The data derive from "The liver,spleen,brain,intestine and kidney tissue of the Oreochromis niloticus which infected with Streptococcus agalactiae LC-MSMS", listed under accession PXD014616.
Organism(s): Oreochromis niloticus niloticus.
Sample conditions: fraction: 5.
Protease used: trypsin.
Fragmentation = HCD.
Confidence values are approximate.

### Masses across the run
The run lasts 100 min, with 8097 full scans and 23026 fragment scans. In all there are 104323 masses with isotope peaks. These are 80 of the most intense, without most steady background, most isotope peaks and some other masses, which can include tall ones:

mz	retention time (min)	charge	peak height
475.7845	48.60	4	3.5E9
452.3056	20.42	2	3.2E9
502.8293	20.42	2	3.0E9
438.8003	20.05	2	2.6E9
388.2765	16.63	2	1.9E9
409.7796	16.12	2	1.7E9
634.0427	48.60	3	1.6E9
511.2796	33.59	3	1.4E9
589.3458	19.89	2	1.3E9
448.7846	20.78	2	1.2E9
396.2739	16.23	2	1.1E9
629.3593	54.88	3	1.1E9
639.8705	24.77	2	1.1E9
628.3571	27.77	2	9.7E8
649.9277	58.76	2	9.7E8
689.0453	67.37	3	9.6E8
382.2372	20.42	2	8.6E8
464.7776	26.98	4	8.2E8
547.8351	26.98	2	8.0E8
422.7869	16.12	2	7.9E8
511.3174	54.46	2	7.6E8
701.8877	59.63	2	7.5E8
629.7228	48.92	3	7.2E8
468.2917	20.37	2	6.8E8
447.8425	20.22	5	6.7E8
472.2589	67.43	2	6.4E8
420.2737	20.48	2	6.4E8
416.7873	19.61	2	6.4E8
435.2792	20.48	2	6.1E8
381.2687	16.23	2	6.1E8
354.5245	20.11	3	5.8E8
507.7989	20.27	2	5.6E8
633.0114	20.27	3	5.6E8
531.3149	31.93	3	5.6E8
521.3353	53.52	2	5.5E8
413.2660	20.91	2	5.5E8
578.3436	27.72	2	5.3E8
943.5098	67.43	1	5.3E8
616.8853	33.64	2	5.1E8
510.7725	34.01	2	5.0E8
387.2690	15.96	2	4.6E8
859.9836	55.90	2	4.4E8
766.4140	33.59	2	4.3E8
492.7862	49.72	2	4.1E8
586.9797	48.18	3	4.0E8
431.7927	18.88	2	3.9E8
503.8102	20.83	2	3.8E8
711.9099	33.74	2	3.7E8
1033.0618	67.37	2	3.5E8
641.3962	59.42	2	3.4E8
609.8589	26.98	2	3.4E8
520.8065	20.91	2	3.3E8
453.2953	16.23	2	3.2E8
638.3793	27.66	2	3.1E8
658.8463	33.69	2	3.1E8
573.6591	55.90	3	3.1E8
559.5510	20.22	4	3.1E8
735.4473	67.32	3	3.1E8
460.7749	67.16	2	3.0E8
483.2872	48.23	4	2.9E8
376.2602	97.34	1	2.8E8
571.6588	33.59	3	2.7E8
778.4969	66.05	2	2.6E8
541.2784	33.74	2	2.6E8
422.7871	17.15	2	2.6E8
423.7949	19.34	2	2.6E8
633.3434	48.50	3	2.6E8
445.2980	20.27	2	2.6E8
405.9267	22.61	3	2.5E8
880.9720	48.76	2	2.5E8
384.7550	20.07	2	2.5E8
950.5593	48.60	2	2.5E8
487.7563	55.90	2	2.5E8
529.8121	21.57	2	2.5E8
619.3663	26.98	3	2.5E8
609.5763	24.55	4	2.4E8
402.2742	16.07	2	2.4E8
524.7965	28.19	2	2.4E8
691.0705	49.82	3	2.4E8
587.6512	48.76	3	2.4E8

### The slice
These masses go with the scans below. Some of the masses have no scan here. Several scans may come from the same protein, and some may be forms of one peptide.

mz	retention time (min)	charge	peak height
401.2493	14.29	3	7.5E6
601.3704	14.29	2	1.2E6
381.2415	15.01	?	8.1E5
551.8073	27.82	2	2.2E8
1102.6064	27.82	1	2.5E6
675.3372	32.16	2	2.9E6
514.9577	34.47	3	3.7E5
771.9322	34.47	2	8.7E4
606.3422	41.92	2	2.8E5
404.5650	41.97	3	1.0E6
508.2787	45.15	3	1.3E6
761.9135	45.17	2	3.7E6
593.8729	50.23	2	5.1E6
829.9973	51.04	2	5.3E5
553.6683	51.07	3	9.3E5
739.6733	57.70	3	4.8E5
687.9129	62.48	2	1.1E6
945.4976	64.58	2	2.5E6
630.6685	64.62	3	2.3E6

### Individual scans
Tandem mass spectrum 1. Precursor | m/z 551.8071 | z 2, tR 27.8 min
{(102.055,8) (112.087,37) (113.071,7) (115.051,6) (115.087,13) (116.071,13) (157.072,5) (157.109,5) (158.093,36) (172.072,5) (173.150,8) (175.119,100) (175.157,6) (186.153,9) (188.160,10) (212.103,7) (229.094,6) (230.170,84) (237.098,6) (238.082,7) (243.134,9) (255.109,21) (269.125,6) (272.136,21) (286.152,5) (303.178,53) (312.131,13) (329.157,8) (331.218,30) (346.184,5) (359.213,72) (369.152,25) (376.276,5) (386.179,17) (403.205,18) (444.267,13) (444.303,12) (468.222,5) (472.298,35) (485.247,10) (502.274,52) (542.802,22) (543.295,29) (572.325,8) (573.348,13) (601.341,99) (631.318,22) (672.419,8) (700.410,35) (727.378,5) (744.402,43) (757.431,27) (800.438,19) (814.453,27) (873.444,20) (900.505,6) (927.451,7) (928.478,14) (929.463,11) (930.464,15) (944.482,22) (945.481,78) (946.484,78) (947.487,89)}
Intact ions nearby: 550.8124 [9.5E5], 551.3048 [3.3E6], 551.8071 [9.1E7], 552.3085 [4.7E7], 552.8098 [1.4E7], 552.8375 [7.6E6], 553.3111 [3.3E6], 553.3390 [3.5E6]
Matched peaks: y1 = 175.119, y3 = 346.184, y4 = 403.205, y5 = 502.274, y6 = 631.318, y7 = 744.402, b1 = 359.213, b2 = 472.298, b3 = 601.341, b4 = 700.410, b5 = 757.431, b6 = 814.453, y1-H2O = 157.109, y1-NH3 = 158.093, y2-NH3 = 272.136, y3-NH3 = 329.157, y4-NH3 = 386.179, y5-NH3 = 485.247, y7-NH3 = 727.378, a1 = 331.218, a2 = 444.303, a3 = 573.348, a4 = 672.419, precursor-H2O++ = 542.802, precursor-NH3++ = 543.295, int GG = 115.051, int GN = 172.072, int GGN = 229.094, int IE = 243.134, E immonium = 102.055, R-NH3 immonium = 112.087, tag ion = 230.170
Likeliest peptide: [TMT6plex]-EIEVGGNR (99%)
Source protein: 40S ribosomal protein S7 (RPS7, A0A669D4S2)

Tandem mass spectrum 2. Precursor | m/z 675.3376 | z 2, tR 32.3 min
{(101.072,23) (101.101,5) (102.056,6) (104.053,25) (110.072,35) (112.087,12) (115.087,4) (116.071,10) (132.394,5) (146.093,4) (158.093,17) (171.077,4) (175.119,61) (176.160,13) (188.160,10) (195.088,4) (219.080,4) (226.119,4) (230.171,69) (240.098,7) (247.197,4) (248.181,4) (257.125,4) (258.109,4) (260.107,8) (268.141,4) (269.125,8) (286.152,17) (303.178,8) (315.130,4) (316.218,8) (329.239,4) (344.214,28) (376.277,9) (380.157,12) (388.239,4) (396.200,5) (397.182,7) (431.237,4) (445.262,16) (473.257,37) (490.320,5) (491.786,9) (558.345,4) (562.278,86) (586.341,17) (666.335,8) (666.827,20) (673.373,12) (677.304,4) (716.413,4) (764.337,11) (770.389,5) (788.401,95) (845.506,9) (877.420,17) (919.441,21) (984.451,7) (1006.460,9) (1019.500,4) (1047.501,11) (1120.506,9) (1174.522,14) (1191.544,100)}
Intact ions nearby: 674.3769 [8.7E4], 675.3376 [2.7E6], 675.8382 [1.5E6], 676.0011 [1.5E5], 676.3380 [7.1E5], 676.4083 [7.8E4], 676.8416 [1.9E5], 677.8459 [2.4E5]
Matched peaks: y1 = 175.119, y2 = 303.178, y3 = 431.237, y4 = 562.278, y5 = 677.304, y6 = 764.337, y7 = 877.420, y8 = 1006.460, b1 = 344.214, b2 = 473.257, b3 = 586.341, b4 = 673.373, b5 = 788.401, b6 = 919.441, b7 = 1047.501, y1-NH3 = 158.093, y2-NH3 = 286.152, b5-H2O = 770.389, a1 = 316.218, a2 = 445.262, a3 = 558.345, a7 = 1019.500, precursor-H2O++ = 666.335, precursor-NH3++ = 666.827, int QQ = 257.125, int MQ = 260.107, Q immonium = 101.072, E immonium = 102.056, M immonium = 104.053, R-NH3 immonium = 112.087, tag ion = 230.171
Likeliest peptide: [TMT6plex]-NELSDMQQR (99%)
Source protein: Multifunctional fusion protein (SNAP25, I3IYC0)

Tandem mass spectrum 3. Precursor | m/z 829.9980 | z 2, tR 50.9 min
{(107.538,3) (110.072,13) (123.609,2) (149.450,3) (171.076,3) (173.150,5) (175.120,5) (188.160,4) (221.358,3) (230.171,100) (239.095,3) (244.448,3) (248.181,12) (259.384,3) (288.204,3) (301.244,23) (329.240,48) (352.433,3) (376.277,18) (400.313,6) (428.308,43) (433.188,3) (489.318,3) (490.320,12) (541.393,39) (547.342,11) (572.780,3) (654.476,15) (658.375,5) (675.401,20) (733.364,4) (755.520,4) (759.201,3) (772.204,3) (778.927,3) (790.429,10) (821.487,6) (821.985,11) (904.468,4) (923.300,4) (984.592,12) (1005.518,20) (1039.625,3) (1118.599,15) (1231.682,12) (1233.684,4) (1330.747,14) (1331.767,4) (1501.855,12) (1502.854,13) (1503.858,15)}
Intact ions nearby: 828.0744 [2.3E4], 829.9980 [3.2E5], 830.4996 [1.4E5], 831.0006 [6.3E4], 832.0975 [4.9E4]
Matched peaks: y1 = 376.277, y2 = 490.320, y3 = 547.342, y4 = 675.401, y5 = 790.429, y6 = 904.468, y7 = 1005.518, y8 = 1118.599, y9 = 1231.682, y10 = 1330.747, b1 = 329.240, b2 = 428.308, b3 = 541.393, b4 = 654.476, b5 = 755.520, b7 = 984.592, y4-NH3 = 658.375, a1 = 301.244, a2 = 400.313, precursor-NH3++ = 821.487, tag ion = 230.171, precursor-NH3++ 13C = 821.985
Likeliest peptide: [TMT6plex]-VVLLTNDQGNK[TMT6plex] (99%)
Source protein: Exosome complex exonuclease RRP44 (DIS3, A0A669BAB6)

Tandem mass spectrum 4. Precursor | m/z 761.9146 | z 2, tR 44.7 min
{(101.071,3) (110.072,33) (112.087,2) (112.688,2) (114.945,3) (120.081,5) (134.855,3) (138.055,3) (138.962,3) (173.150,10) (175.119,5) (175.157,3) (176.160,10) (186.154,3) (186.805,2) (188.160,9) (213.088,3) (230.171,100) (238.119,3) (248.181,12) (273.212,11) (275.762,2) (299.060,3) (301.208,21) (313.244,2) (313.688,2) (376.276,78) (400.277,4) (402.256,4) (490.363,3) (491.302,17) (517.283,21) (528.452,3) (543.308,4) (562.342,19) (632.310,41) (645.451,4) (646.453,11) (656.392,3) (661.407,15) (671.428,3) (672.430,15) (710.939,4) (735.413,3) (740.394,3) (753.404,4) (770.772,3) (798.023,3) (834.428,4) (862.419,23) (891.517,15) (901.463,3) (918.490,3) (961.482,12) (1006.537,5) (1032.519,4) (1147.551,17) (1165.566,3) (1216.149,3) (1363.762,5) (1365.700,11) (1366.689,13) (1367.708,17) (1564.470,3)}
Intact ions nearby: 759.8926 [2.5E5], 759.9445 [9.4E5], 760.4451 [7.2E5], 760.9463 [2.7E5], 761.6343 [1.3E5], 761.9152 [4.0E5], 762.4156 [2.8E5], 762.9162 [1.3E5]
Matched peaks: y1 = 376.276, y2 = 491.302, y3 = 562.342, y4 = 661.407, y6 = 891.517, y7 = 1006.537, b1 = 301.208, b2 = 402.256, b3 = 517.283, b4 = 632.310, b6 = 862.419, b7 = 961.482, b8 = 1032.519, b9 = 1147.551, a1 = 273.212, a6 = 834.428, precursor-NH3++ = 753.404, tag ion = 230.171
Likeliest peptide: [TMT6plex]-ATDDMVVADK[TMT6plex] (99%)
Source protein: Proteasome subunit beta (PSMB10, I3K0G8)

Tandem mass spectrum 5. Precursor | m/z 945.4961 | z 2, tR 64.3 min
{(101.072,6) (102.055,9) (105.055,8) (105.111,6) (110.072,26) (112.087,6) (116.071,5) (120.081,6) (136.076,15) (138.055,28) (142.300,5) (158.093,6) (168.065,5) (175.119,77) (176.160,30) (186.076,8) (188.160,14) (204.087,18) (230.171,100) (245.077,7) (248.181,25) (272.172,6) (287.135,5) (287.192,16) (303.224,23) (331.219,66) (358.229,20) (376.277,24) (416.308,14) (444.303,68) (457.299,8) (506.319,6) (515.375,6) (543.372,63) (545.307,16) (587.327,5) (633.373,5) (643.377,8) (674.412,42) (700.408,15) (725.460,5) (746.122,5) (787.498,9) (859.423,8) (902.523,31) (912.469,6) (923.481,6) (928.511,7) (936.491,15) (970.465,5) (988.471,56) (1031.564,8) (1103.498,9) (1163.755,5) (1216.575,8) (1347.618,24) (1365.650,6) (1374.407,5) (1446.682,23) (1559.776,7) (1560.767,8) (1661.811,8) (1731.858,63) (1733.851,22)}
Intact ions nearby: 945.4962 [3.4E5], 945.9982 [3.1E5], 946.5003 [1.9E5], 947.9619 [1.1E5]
Matched peaks: y1 = 175.119, y4 = 545.307, y7 = 859.423, y8 = 988.471, y9 = 1103.498, y10 = 1216.575, y11 = 1347.618, y12 = 1446.682, y13 = 1559.776, b1 = 331.219, b2 = 444.303, b3 = 543.372, b4 = 674.412, b5 = 787.498, b6 = 902.523, b7 = 1031.564, y1-NH3 = 158.093, y2-NH3 = 287.135, y8-H2O = 970.465, a1 = 303.224, a2 = 416.308, a3 = 515.375, precursor-H2O++ = 936.491, int DE = 245.077, Q immonium = 101.072, E immonium = 102.055, R-NH3 immonium = 112.087, tag ion = 230.171, y13 13C = 1560.767
Likeliest peptide: [TMT6plex]-TLVMLDEQGEQLER (99%)
Source protein: Multifunctional fusion protein (SNAP25, I3IYC0)

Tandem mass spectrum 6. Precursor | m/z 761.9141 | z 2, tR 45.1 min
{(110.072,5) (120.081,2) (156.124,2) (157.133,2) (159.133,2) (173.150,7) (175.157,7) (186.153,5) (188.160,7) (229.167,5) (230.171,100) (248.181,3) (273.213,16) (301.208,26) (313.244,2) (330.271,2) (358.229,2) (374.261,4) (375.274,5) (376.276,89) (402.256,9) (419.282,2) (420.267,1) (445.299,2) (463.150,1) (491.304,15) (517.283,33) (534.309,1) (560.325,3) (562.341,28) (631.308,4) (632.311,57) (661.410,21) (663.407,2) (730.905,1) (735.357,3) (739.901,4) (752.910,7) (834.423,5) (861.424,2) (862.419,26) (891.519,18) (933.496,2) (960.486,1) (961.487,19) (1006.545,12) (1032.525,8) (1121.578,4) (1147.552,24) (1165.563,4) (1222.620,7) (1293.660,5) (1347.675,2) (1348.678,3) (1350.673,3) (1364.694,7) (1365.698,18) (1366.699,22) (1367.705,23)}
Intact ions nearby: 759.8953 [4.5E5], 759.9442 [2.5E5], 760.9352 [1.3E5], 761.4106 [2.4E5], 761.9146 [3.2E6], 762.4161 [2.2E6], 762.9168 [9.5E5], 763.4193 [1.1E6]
The same precursor as scan 4 and at about the same time. The peaks in common include that scan's b8, b9, y1, y2, y3, y4, y6 and y7.
Matched peaks: y1 = 376.276, y2 = 491.304, y3 = 562.341, y4 = 661.410, y6 = 891.519, y7 = 1006.545, y8 = 1121.578, y9 = 1222.620, b1 = 301.208, b2 = 402.256, b3 = 517.283, b4 = 632.311, b6 = 862.419, b7 = 961.487, b8 = 1032.525, b9 = 1147.552, a1 = 273.213, a2 = 374.261, a6 = 834.423, a7 = 933.496, precursor-H2O++ = 752.910, int TDDM = 463.150, tag ion = 230.171
Likeliest peptide: [TMT6plex]-ATDDMVVADK[TMT6plex] (99%)
Source protein: Proteasome subunit beta (PSMB10, I3K0G8)

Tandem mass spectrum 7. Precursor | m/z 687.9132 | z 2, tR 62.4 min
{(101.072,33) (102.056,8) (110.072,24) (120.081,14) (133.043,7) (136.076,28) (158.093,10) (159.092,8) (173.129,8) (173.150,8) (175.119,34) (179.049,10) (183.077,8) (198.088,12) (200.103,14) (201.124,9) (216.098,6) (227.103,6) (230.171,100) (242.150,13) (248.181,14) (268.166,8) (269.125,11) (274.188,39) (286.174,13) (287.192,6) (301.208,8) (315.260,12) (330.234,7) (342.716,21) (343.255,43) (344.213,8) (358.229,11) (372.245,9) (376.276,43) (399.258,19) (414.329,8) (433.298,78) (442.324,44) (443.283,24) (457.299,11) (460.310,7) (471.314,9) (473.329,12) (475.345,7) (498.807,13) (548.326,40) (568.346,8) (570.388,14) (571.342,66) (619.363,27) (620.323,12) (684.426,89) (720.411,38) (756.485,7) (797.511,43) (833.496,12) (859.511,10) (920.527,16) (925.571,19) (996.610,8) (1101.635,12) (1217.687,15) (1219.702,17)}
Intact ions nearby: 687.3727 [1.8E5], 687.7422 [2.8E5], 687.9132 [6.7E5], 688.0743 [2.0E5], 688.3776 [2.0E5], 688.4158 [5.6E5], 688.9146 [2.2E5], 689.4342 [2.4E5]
Matched peaks: y1 = 175.119, y2 = 274.188, b1 = 287.192, b2 = 358.229, b3 = 471.314, b7 = 859.511, b9 = 1101.635, y1-NH3 = 158.093, a2 = 330.234, E immonium = 102.056, tag ion = 230.171
Likeliest peptide: [TMT6plex]-GALTLSSLEVR (80%)
Source protein: Exosome complex exonuclease RRP44 (DIS3, A0A669BAB6), if the peptide is right

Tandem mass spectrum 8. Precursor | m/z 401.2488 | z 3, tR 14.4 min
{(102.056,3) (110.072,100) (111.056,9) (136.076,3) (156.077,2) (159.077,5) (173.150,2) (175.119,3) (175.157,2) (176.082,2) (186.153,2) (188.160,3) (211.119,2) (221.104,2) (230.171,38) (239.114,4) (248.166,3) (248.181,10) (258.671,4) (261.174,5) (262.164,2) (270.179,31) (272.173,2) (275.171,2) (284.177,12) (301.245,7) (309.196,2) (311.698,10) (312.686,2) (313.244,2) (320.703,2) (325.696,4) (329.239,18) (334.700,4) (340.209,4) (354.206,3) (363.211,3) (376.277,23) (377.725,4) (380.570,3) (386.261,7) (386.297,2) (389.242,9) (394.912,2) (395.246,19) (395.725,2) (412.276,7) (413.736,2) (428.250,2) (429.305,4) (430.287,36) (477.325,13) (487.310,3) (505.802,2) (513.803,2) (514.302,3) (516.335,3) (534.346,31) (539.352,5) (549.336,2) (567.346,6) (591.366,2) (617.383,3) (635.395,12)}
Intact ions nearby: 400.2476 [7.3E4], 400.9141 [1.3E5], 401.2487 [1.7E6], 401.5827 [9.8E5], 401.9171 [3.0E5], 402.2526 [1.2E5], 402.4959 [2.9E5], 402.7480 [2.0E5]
Matched peaks: y1 = 376.277, y2 = 477.325, y3 = 534.346, y4 = 635.395, b1 = 329.239, b2 = 430.287, b3 = 567.346, b3++ = 284.177, b4++ = 334.700, b5++ = 363.211, b6++ = 413.736, y3-H2O = 516.335, y3-H2O++ = 258.671, y4-H2O = 617.383, y4-H2O++ = 309.196, y5-H2O++ = 377.725, y6-H2O++ = 428.250, b2-H2O = 412.276, b3-H2O = 549.336, b3-H2O++ = 275.171, b4-H2O++ = 325.696, b5-H2O++ = 354.206, a1 = 301.245, a3 = 539.352, precursor-H2O+++ = 395.246, int TG = 159.077, int TH-CO = 211.119, int TH-H2O = 221.104, int TH = 239.114, H immonium = 110.072, tag ion = 230.171
Likeliest peptide: [TMT6plex]-VTHTGTK[TMT6plex] (99%)
Source protein: Beta-2-microglobulin (LOC100698172, A0A669DSU8)

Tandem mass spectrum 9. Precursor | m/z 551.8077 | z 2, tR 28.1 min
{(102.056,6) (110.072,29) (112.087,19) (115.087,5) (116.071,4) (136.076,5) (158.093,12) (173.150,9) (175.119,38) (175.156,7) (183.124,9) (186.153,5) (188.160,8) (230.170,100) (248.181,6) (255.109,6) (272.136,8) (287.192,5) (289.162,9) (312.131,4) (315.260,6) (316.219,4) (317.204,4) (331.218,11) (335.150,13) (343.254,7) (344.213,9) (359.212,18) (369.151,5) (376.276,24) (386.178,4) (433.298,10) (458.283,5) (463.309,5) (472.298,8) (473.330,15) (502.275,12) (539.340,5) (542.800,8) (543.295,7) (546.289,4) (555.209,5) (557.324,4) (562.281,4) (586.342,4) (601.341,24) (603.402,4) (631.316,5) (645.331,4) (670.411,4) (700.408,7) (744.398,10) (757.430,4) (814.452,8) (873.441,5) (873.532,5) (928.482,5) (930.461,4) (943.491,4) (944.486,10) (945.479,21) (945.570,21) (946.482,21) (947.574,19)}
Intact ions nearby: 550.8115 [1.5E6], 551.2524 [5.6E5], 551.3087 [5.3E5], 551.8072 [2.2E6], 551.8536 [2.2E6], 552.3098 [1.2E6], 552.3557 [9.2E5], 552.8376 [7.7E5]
Same precursor as scan 1 and at about the same time. Recurring here: scan 1's b3, b4, b5, b6, y1, y5, y6 and y7.
Matched peaks: y1 = 175.119, y2 = 289.162, y5 = 502.275, y6 = 631.316, y7 = 744.398, b1 = 359.212, b2 = 472.298, b3 = 601.341, b4 = 700.408, b5 = 757.430, b6 = 814.452, y1-NH3 = 158.093, y2-NH3 = 272.136, y4-NH3 = 386.178, a1 = 331.218, precursor-H2O++ = 542.800, precursor-NH3++ = 543.295, E immonium = 102.056, R-NH3 immonium = 112.087, tag ion = 230.170
Likeliest peptide: [TMT6plex]-EIEVGGNR (99%)
Source protein: 40S ribosomal protein S7 (RPS7, A0A669D4S2)

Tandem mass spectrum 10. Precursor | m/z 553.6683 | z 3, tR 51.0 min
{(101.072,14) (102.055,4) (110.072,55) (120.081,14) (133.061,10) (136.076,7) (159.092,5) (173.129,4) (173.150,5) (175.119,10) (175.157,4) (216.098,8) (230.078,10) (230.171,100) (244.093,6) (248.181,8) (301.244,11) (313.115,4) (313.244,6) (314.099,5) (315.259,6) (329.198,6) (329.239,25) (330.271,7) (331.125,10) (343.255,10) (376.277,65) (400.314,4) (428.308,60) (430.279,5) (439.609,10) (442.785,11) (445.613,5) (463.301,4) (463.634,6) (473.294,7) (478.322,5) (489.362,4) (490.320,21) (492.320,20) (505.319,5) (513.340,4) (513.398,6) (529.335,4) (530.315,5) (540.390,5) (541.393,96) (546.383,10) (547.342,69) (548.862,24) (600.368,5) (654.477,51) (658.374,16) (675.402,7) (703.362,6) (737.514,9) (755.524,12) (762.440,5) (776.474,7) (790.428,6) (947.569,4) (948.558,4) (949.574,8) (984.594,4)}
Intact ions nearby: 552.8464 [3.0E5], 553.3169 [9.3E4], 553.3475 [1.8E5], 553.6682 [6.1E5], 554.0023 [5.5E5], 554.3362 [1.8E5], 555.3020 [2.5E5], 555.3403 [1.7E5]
The same neutral mass as scan 3, in a different charge state and at about the same time. Recurring here: that scan's b4, b5, b7, y1, y2, y3, y4 and y5.
Matched peaks: y1 = 376.277, y2 = 490.320, y3 = 547.342, y4 = 675.402, y5 = 790.428, b1 = 329.239, b2 = 428.308, b3 = 541.393, b4 = 654.477, b5 = 755.524, b7 = 984.594, y2-NH3 = 473.294, y3-H2O = 529.335, y3-NH3 = 530.315, y4-NH3 = 658.374, b5-H2O = 737.514, a1 = 301.244, a2 = 400.314, a3 = 513.398, int TN = 216.098, int ND = 230.078, int DQ = 244.093, int TND-H2O = 313.115, int TND = 331.125, Q immonium = 101.072, tag ion = 230.171
Likeliest peptide: [TMT6plex]-VVLLTNDQGNK[TMT6plex] (99%)
Source protein: Exosome complex exonuclease RRP44 (DIS3, A0A669BAB6)

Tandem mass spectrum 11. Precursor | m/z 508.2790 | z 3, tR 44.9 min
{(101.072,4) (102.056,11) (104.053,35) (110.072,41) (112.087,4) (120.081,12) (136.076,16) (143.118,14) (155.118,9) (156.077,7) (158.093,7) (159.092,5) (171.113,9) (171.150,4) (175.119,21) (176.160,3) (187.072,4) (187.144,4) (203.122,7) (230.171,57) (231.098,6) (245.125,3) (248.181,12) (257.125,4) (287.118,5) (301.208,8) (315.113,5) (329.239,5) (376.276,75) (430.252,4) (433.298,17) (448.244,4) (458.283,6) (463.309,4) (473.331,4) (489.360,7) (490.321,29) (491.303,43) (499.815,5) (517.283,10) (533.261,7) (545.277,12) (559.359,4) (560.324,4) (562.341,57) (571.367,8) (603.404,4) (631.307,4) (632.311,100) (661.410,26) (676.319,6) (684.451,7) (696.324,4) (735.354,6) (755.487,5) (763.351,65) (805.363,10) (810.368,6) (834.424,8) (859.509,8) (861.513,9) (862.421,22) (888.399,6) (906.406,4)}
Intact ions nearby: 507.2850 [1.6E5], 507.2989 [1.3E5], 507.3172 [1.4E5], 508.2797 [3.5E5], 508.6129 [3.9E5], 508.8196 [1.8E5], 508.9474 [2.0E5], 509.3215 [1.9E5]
The same neutral mass as scan 4, in a different charge state and at about the same time. The peaks in common include scan 4's b1, b3, b4, b6, y1, y2, y3 and y4.
Matched peaks: y1 = 376.276, y2 = 491.303, y3 = 562.341, y4 = 661.410, b1 = 301.208, b3 = 517.283, b4 = 632.311, b5 = 763.351, b6 = 862.421, a5 = 735.354, a6 = 834.424, int VA-CO = 143.118, int VA = 171.113, int AD = 187.072, M immonium = 104.053, tag ion = 230.171
Likeliest peptide: [TMT6plex]-ATDDMVVADK[TMT6plex] (99%)
Source protein: Proteasome subunit beta (PSMB10, I3K0G8)

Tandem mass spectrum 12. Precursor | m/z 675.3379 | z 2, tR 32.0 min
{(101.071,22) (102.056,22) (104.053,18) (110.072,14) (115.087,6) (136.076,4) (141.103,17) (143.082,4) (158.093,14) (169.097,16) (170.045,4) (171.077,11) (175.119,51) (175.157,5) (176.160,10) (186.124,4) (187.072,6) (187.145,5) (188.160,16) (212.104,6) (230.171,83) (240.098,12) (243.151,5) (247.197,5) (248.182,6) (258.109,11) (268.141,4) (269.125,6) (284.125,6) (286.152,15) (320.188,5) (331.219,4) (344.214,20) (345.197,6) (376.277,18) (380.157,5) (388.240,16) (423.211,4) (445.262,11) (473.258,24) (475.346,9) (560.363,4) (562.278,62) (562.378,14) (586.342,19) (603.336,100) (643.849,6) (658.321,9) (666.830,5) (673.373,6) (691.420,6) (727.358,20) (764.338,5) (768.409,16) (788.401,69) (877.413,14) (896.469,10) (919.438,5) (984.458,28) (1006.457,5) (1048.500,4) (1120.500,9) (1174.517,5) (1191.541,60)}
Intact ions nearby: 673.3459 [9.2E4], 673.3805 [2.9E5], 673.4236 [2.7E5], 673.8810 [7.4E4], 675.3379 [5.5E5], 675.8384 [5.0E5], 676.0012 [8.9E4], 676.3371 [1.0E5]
Same precursor as scan 2 and at about the same time. Shared peaks include that scan's b3, b4, b5, b6, y1, y4, y6 and y8.
Matched peaks: y1 = 175.119, y4 = 562.278, y6 = 764.338, y8 = 1006.457, b1 = 344.214, b2 = 473.258, b3 = 586.342, b4 = 673.373, b5 = 788.401, b6 = 919.438, y1-NH3 = 158.093, y2-NH3 = 286.152, a2 = 445.262, precursor-NH3++ = 666.830, Q immonium = 101.071, E immonium = 102.056, M immonium = 104.053, tag ion = 230.171
Likeliest peptide: [TMT6plex]-NELSDMQQR (99%)
Source protein: Multifunctional fusion protein (SNAP25, I3IYC0)

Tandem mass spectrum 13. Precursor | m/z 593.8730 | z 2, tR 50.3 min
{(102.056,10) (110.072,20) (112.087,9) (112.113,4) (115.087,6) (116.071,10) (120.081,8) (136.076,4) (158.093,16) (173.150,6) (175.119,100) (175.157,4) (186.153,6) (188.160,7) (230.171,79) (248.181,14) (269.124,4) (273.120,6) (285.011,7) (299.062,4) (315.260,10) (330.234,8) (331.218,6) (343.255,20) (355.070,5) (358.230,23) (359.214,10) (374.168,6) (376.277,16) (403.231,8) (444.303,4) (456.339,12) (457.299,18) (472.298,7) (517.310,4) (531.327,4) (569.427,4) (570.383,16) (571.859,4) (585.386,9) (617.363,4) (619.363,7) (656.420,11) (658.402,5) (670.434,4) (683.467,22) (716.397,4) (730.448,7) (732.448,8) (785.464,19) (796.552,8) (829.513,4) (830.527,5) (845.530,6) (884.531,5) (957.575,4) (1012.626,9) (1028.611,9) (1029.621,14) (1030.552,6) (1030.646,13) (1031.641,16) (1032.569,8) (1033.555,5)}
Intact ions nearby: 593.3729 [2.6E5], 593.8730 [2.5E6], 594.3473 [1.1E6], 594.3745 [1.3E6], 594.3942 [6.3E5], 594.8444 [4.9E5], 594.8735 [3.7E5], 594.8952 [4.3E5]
Matched peaks: y1 = 175.119, y5 = 617.363, y6 = 730.448, y7 = 829.513, b1 = 358.230, b2 = 457.299, b3 = 570.383, b4 = 683.467, b5 = 796.552, b7 = 1012.626, y1-NH3 = 158.093, y2-NH3 = 273.120, y3-NH3 = 374.168, a1 = 330.234, R-NH3 immonium = 112.087, tag ion = 230.171
Likeliest peptide: [TMT6plex]-QVILLTDR (99%)
Source protein: Protein LYRIC (LOC100694567, I3KHV4)

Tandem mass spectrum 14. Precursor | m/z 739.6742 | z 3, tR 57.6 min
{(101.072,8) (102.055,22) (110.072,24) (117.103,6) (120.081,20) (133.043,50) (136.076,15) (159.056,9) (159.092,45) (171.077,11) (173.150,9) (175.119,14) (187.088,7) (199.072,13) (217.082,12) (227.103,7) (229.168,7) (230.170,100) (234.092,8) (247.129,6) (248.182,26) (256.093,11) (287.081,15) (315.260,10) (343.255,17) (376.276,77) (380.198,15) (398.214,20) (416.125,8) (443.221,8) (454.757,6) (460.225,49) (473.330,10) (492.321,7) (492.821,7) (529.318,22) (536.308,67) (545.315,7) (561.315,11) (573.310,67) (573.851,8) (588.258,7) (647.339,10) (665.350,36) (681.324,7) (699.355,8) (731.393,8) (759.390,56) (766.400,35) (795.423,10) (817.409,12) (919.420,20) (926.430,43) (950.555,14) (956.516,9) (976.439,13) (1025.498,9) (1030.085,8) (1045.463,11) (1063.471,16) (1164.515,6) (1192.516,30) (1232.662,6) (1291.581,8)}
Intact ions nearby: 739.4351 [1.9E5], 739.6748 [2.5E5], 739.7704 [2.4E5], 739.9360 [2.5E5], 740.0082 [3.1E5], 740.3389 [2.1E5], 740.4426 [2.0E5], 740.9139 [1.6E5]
Matched peaks: y1 = 376.276, y2 = 536.308, y3 = 665.350, y4 = 766.400, y5 = 926.430, y6 = 1025.498, b2 = 460.225, b3 = 573.310, b4 = 759.390, b5 = 919.420, b6 = 976.439, b7 = 1063.471, b8 = 1192.516, b9 = 1291.581, y3-H2O = 647.339, b7-H2O = 1045.463, a3 = 545.315, a4 = 731.393, a8 = 1164.515, int SE-H2O = 199.072, int SE = 217.082, E immonium = 102.055, C(cam) immonium = 133.043, W immonium = 159.092, tag ion = 230.170
Likeliest peptide: [TMT6plex]-DDIWC[Carbamidomethyl]GSEVC[Carbamidomethyl]TEC[Carbamidomethyl]K[TMT6plex] (99%)
Source protein: Exosome complex exonuclease RRP44 (DIS3, A0A669BAB6)

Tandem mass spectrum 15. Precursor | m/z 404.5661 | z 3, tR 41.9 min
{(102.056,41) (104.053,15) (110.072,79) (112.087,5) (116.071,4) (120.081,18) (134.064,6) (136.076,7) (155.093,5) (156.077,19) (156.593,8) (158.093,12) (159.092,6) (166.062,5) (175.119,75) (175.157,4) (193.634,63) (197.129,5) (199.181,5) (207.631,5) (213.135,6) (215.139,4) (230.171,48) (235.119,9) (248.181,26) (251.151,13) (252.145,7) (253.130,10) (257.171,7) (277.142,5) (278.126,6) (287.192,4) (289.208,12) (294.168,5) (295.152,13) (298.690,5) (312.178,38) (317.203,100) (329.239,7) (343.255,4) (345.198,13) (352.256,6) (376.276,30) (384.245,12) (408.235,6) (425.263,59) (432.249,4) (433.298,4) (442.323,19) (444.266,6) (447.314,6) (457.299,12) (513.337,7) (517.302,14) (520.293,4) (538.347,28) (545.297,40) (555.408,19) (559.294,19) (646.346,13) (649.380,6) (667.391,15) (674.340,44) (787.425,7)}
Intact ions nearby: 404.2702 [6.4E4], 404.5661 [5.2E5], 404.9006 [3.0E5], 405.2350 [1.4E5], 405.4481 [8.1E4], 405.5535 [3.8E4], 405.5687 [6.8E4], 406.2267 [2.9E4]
Matched peaks: y1 = 175.119, y2 = 312.178, y2++ = 156.593, y3 = 425.263, y3++ = 213.135, y4 = 538.347, y5 = 667.391, b1 = 317.203, b3 = 545.297, b4 = 674.340, b5 = 787.425, y1-NH3 = 158.093, y2-H2O = 294.168, y2-NH3 = 295.152, y3-NH3 = 408.235, y5-H2O = 649.380, a1 = 289.208, a3 = 517.302, a4 = 646.346, int LH = 251.151, E immonium = 102.056, M immonium = 104.053, H immonium = 110.072, R-NH3 immonium = 112.087, tag ion = 230.171
Likeliest peptide: [TMT6plex]-SPMEILHR (99%)
Source protein: B30.2/SPRY domain-containing protein (LOC102080609, A0A669BYM2)

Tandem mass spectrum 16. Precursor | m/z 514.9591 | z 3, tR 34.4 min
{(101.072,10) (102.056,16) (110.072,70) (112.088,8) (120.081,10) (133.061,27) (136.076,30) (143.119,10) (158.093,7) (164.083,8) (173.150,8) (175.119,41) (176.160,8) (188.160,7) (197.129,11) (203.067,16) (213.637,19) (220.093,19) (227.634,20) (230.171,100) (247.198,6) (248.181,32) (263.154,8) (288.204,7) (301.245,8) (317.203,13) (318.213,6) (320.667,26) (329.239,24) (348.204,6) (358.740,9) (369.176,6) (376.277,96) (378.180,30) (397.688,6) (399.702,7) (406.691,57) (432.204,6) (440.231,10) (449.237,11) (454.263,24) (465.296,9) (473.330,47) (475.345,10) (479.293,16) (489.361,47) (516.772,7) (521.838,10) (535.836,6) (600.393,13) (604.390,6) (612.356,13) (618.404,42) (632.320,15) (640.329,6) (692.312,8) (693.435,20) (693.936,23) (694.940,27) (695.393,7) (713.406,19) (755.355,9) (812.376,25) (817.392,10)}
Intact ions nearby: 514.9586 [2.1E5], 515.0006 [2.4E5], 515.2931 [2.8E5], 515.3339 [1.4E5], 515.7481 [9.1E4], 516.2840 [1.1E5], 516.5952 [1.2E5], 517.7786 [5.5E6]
Matched peaks: y1 = 376.277, y2 = 489.361, y3 = 618.404, b1 = 317.203, b2 = 454.263, b2++ = 227.634, b3++ = 263.154, b4 = 640.329, b4++ = 320.667, b5 = 755.355, b5++ = 378.180, b6 = 812.376, b6++ = 406.691, y3-H2O = 600.393, b5-H2O++ = 369.176, b6-H2O++ = 397.688, E immonium = 102.056, H immonium = 110.072, tag ion = 230.171
Likeliest peptide: [TMT6plex]-SHADDGIELK[TMT6plex] (99%)
Source protein: Protein LYRIC (LOC100694567, I3KHV4)

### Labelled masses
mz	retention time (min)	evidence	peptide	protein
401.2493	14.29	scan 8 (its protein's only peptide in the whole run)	[TMT6plex]-VTHTGTK[TMT6plex]	Beta-2-microglobulin (A0A669DSU8) (rests on one peptide)
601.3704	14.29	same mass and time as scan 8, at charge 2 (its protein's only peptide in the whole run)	[TMT6plex]-VTHTGTK[TMT6plex]	Beta-2-microglobulin (A0A669DSU8) (rests on one peptide)
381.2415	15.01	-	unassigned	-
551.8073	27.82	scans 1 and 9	[TMT6plex]-EIEVGGNR	RPS7
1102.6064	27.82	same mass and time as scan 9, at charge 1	[TMT6plex]-EIEVGGNR	RPS7
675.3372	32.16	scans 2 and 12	[TMT6plex]-NELSDMQQR	SNAP25
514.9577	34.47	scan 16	[TMT6plex]-SHADDGIELK[TMT6plex]	Protein LYRIC (I3KHV4)
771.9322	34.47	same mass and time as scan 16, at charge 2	[TMT6plex]-SHADDGIELK[TMT6plex]	Protein LYRIC (I3KHV4)
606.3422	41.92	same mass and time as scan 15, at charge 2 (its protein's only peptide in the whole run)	[TMT6plex]-SPMEILHR	B30.2/SPRY domain-containing protein (A0A669BYM2) (rests on one peptide)
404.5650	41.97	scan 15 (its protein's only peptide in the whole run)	[TMT6plex]-SPMEILHR	B30.2/SPRY domain-containing protein (A0A669BYM2) (rests on one peptide)
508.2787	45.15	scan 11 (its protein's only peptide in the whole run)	[TMT6plex]-ATDDMVVADK[TMT6plex]	PSMB10 (rests on one peptide)
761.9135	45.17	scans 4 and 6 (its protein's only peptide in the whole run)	[TMT6plex]-ATDDMVVADK[TMT6plex]	PSMB10 (rests on one peptide)
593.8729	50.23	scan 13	[TMT6plex]-QVILLTDR	Protein LYRIC (I3KHV4)
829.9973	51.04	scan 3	[TMT6plex]-VVLLTNDQGNK[TMT6plex]	DIS3
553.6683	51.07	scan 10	[TMT6plex]-VVLLTNDQGNK[TMT6plex]	DIS3
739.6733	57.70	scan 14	[TMT6plex]-DDIWC[Carbamidomethyl]GSEVC[Carbamidomethyl]TEC[Carbamidomethyl]K[TMT6plex]	DIS3
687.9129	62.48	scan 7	[TMT6plex]-GALTLSSLEVR (uncertain)	DIS3, if the peptide is right
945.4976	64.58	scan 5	[TMT6plex]-TLVMLDEQGEQLER	SNAP25
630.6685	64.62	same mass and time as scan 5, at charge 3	[TMT6plex]-TLVMLDEQGEQLER	SNAP25

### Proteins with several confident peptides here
- Scans 2, 5 and 12: 2 peptides of Multifunctional fusion protein (SNAP25, I3IYC0). These scans cover residues 9-17 and 46-59 of its 204 residues.
- Scans 3, 10 and 14: 2 peptides of Exosome complex exonuclease RRP44 (DIS3, A0A669BAB6). These scans cover residues 95-108 and 237-247 of its 1014 residues. Scan 7 may belong here too.
- Scans 13 and 16: 2 peptides of Protein LYRIC (LOC100694567, I3KHV4). These scans cover residues 11-18 and 80-89 of its 533 residues.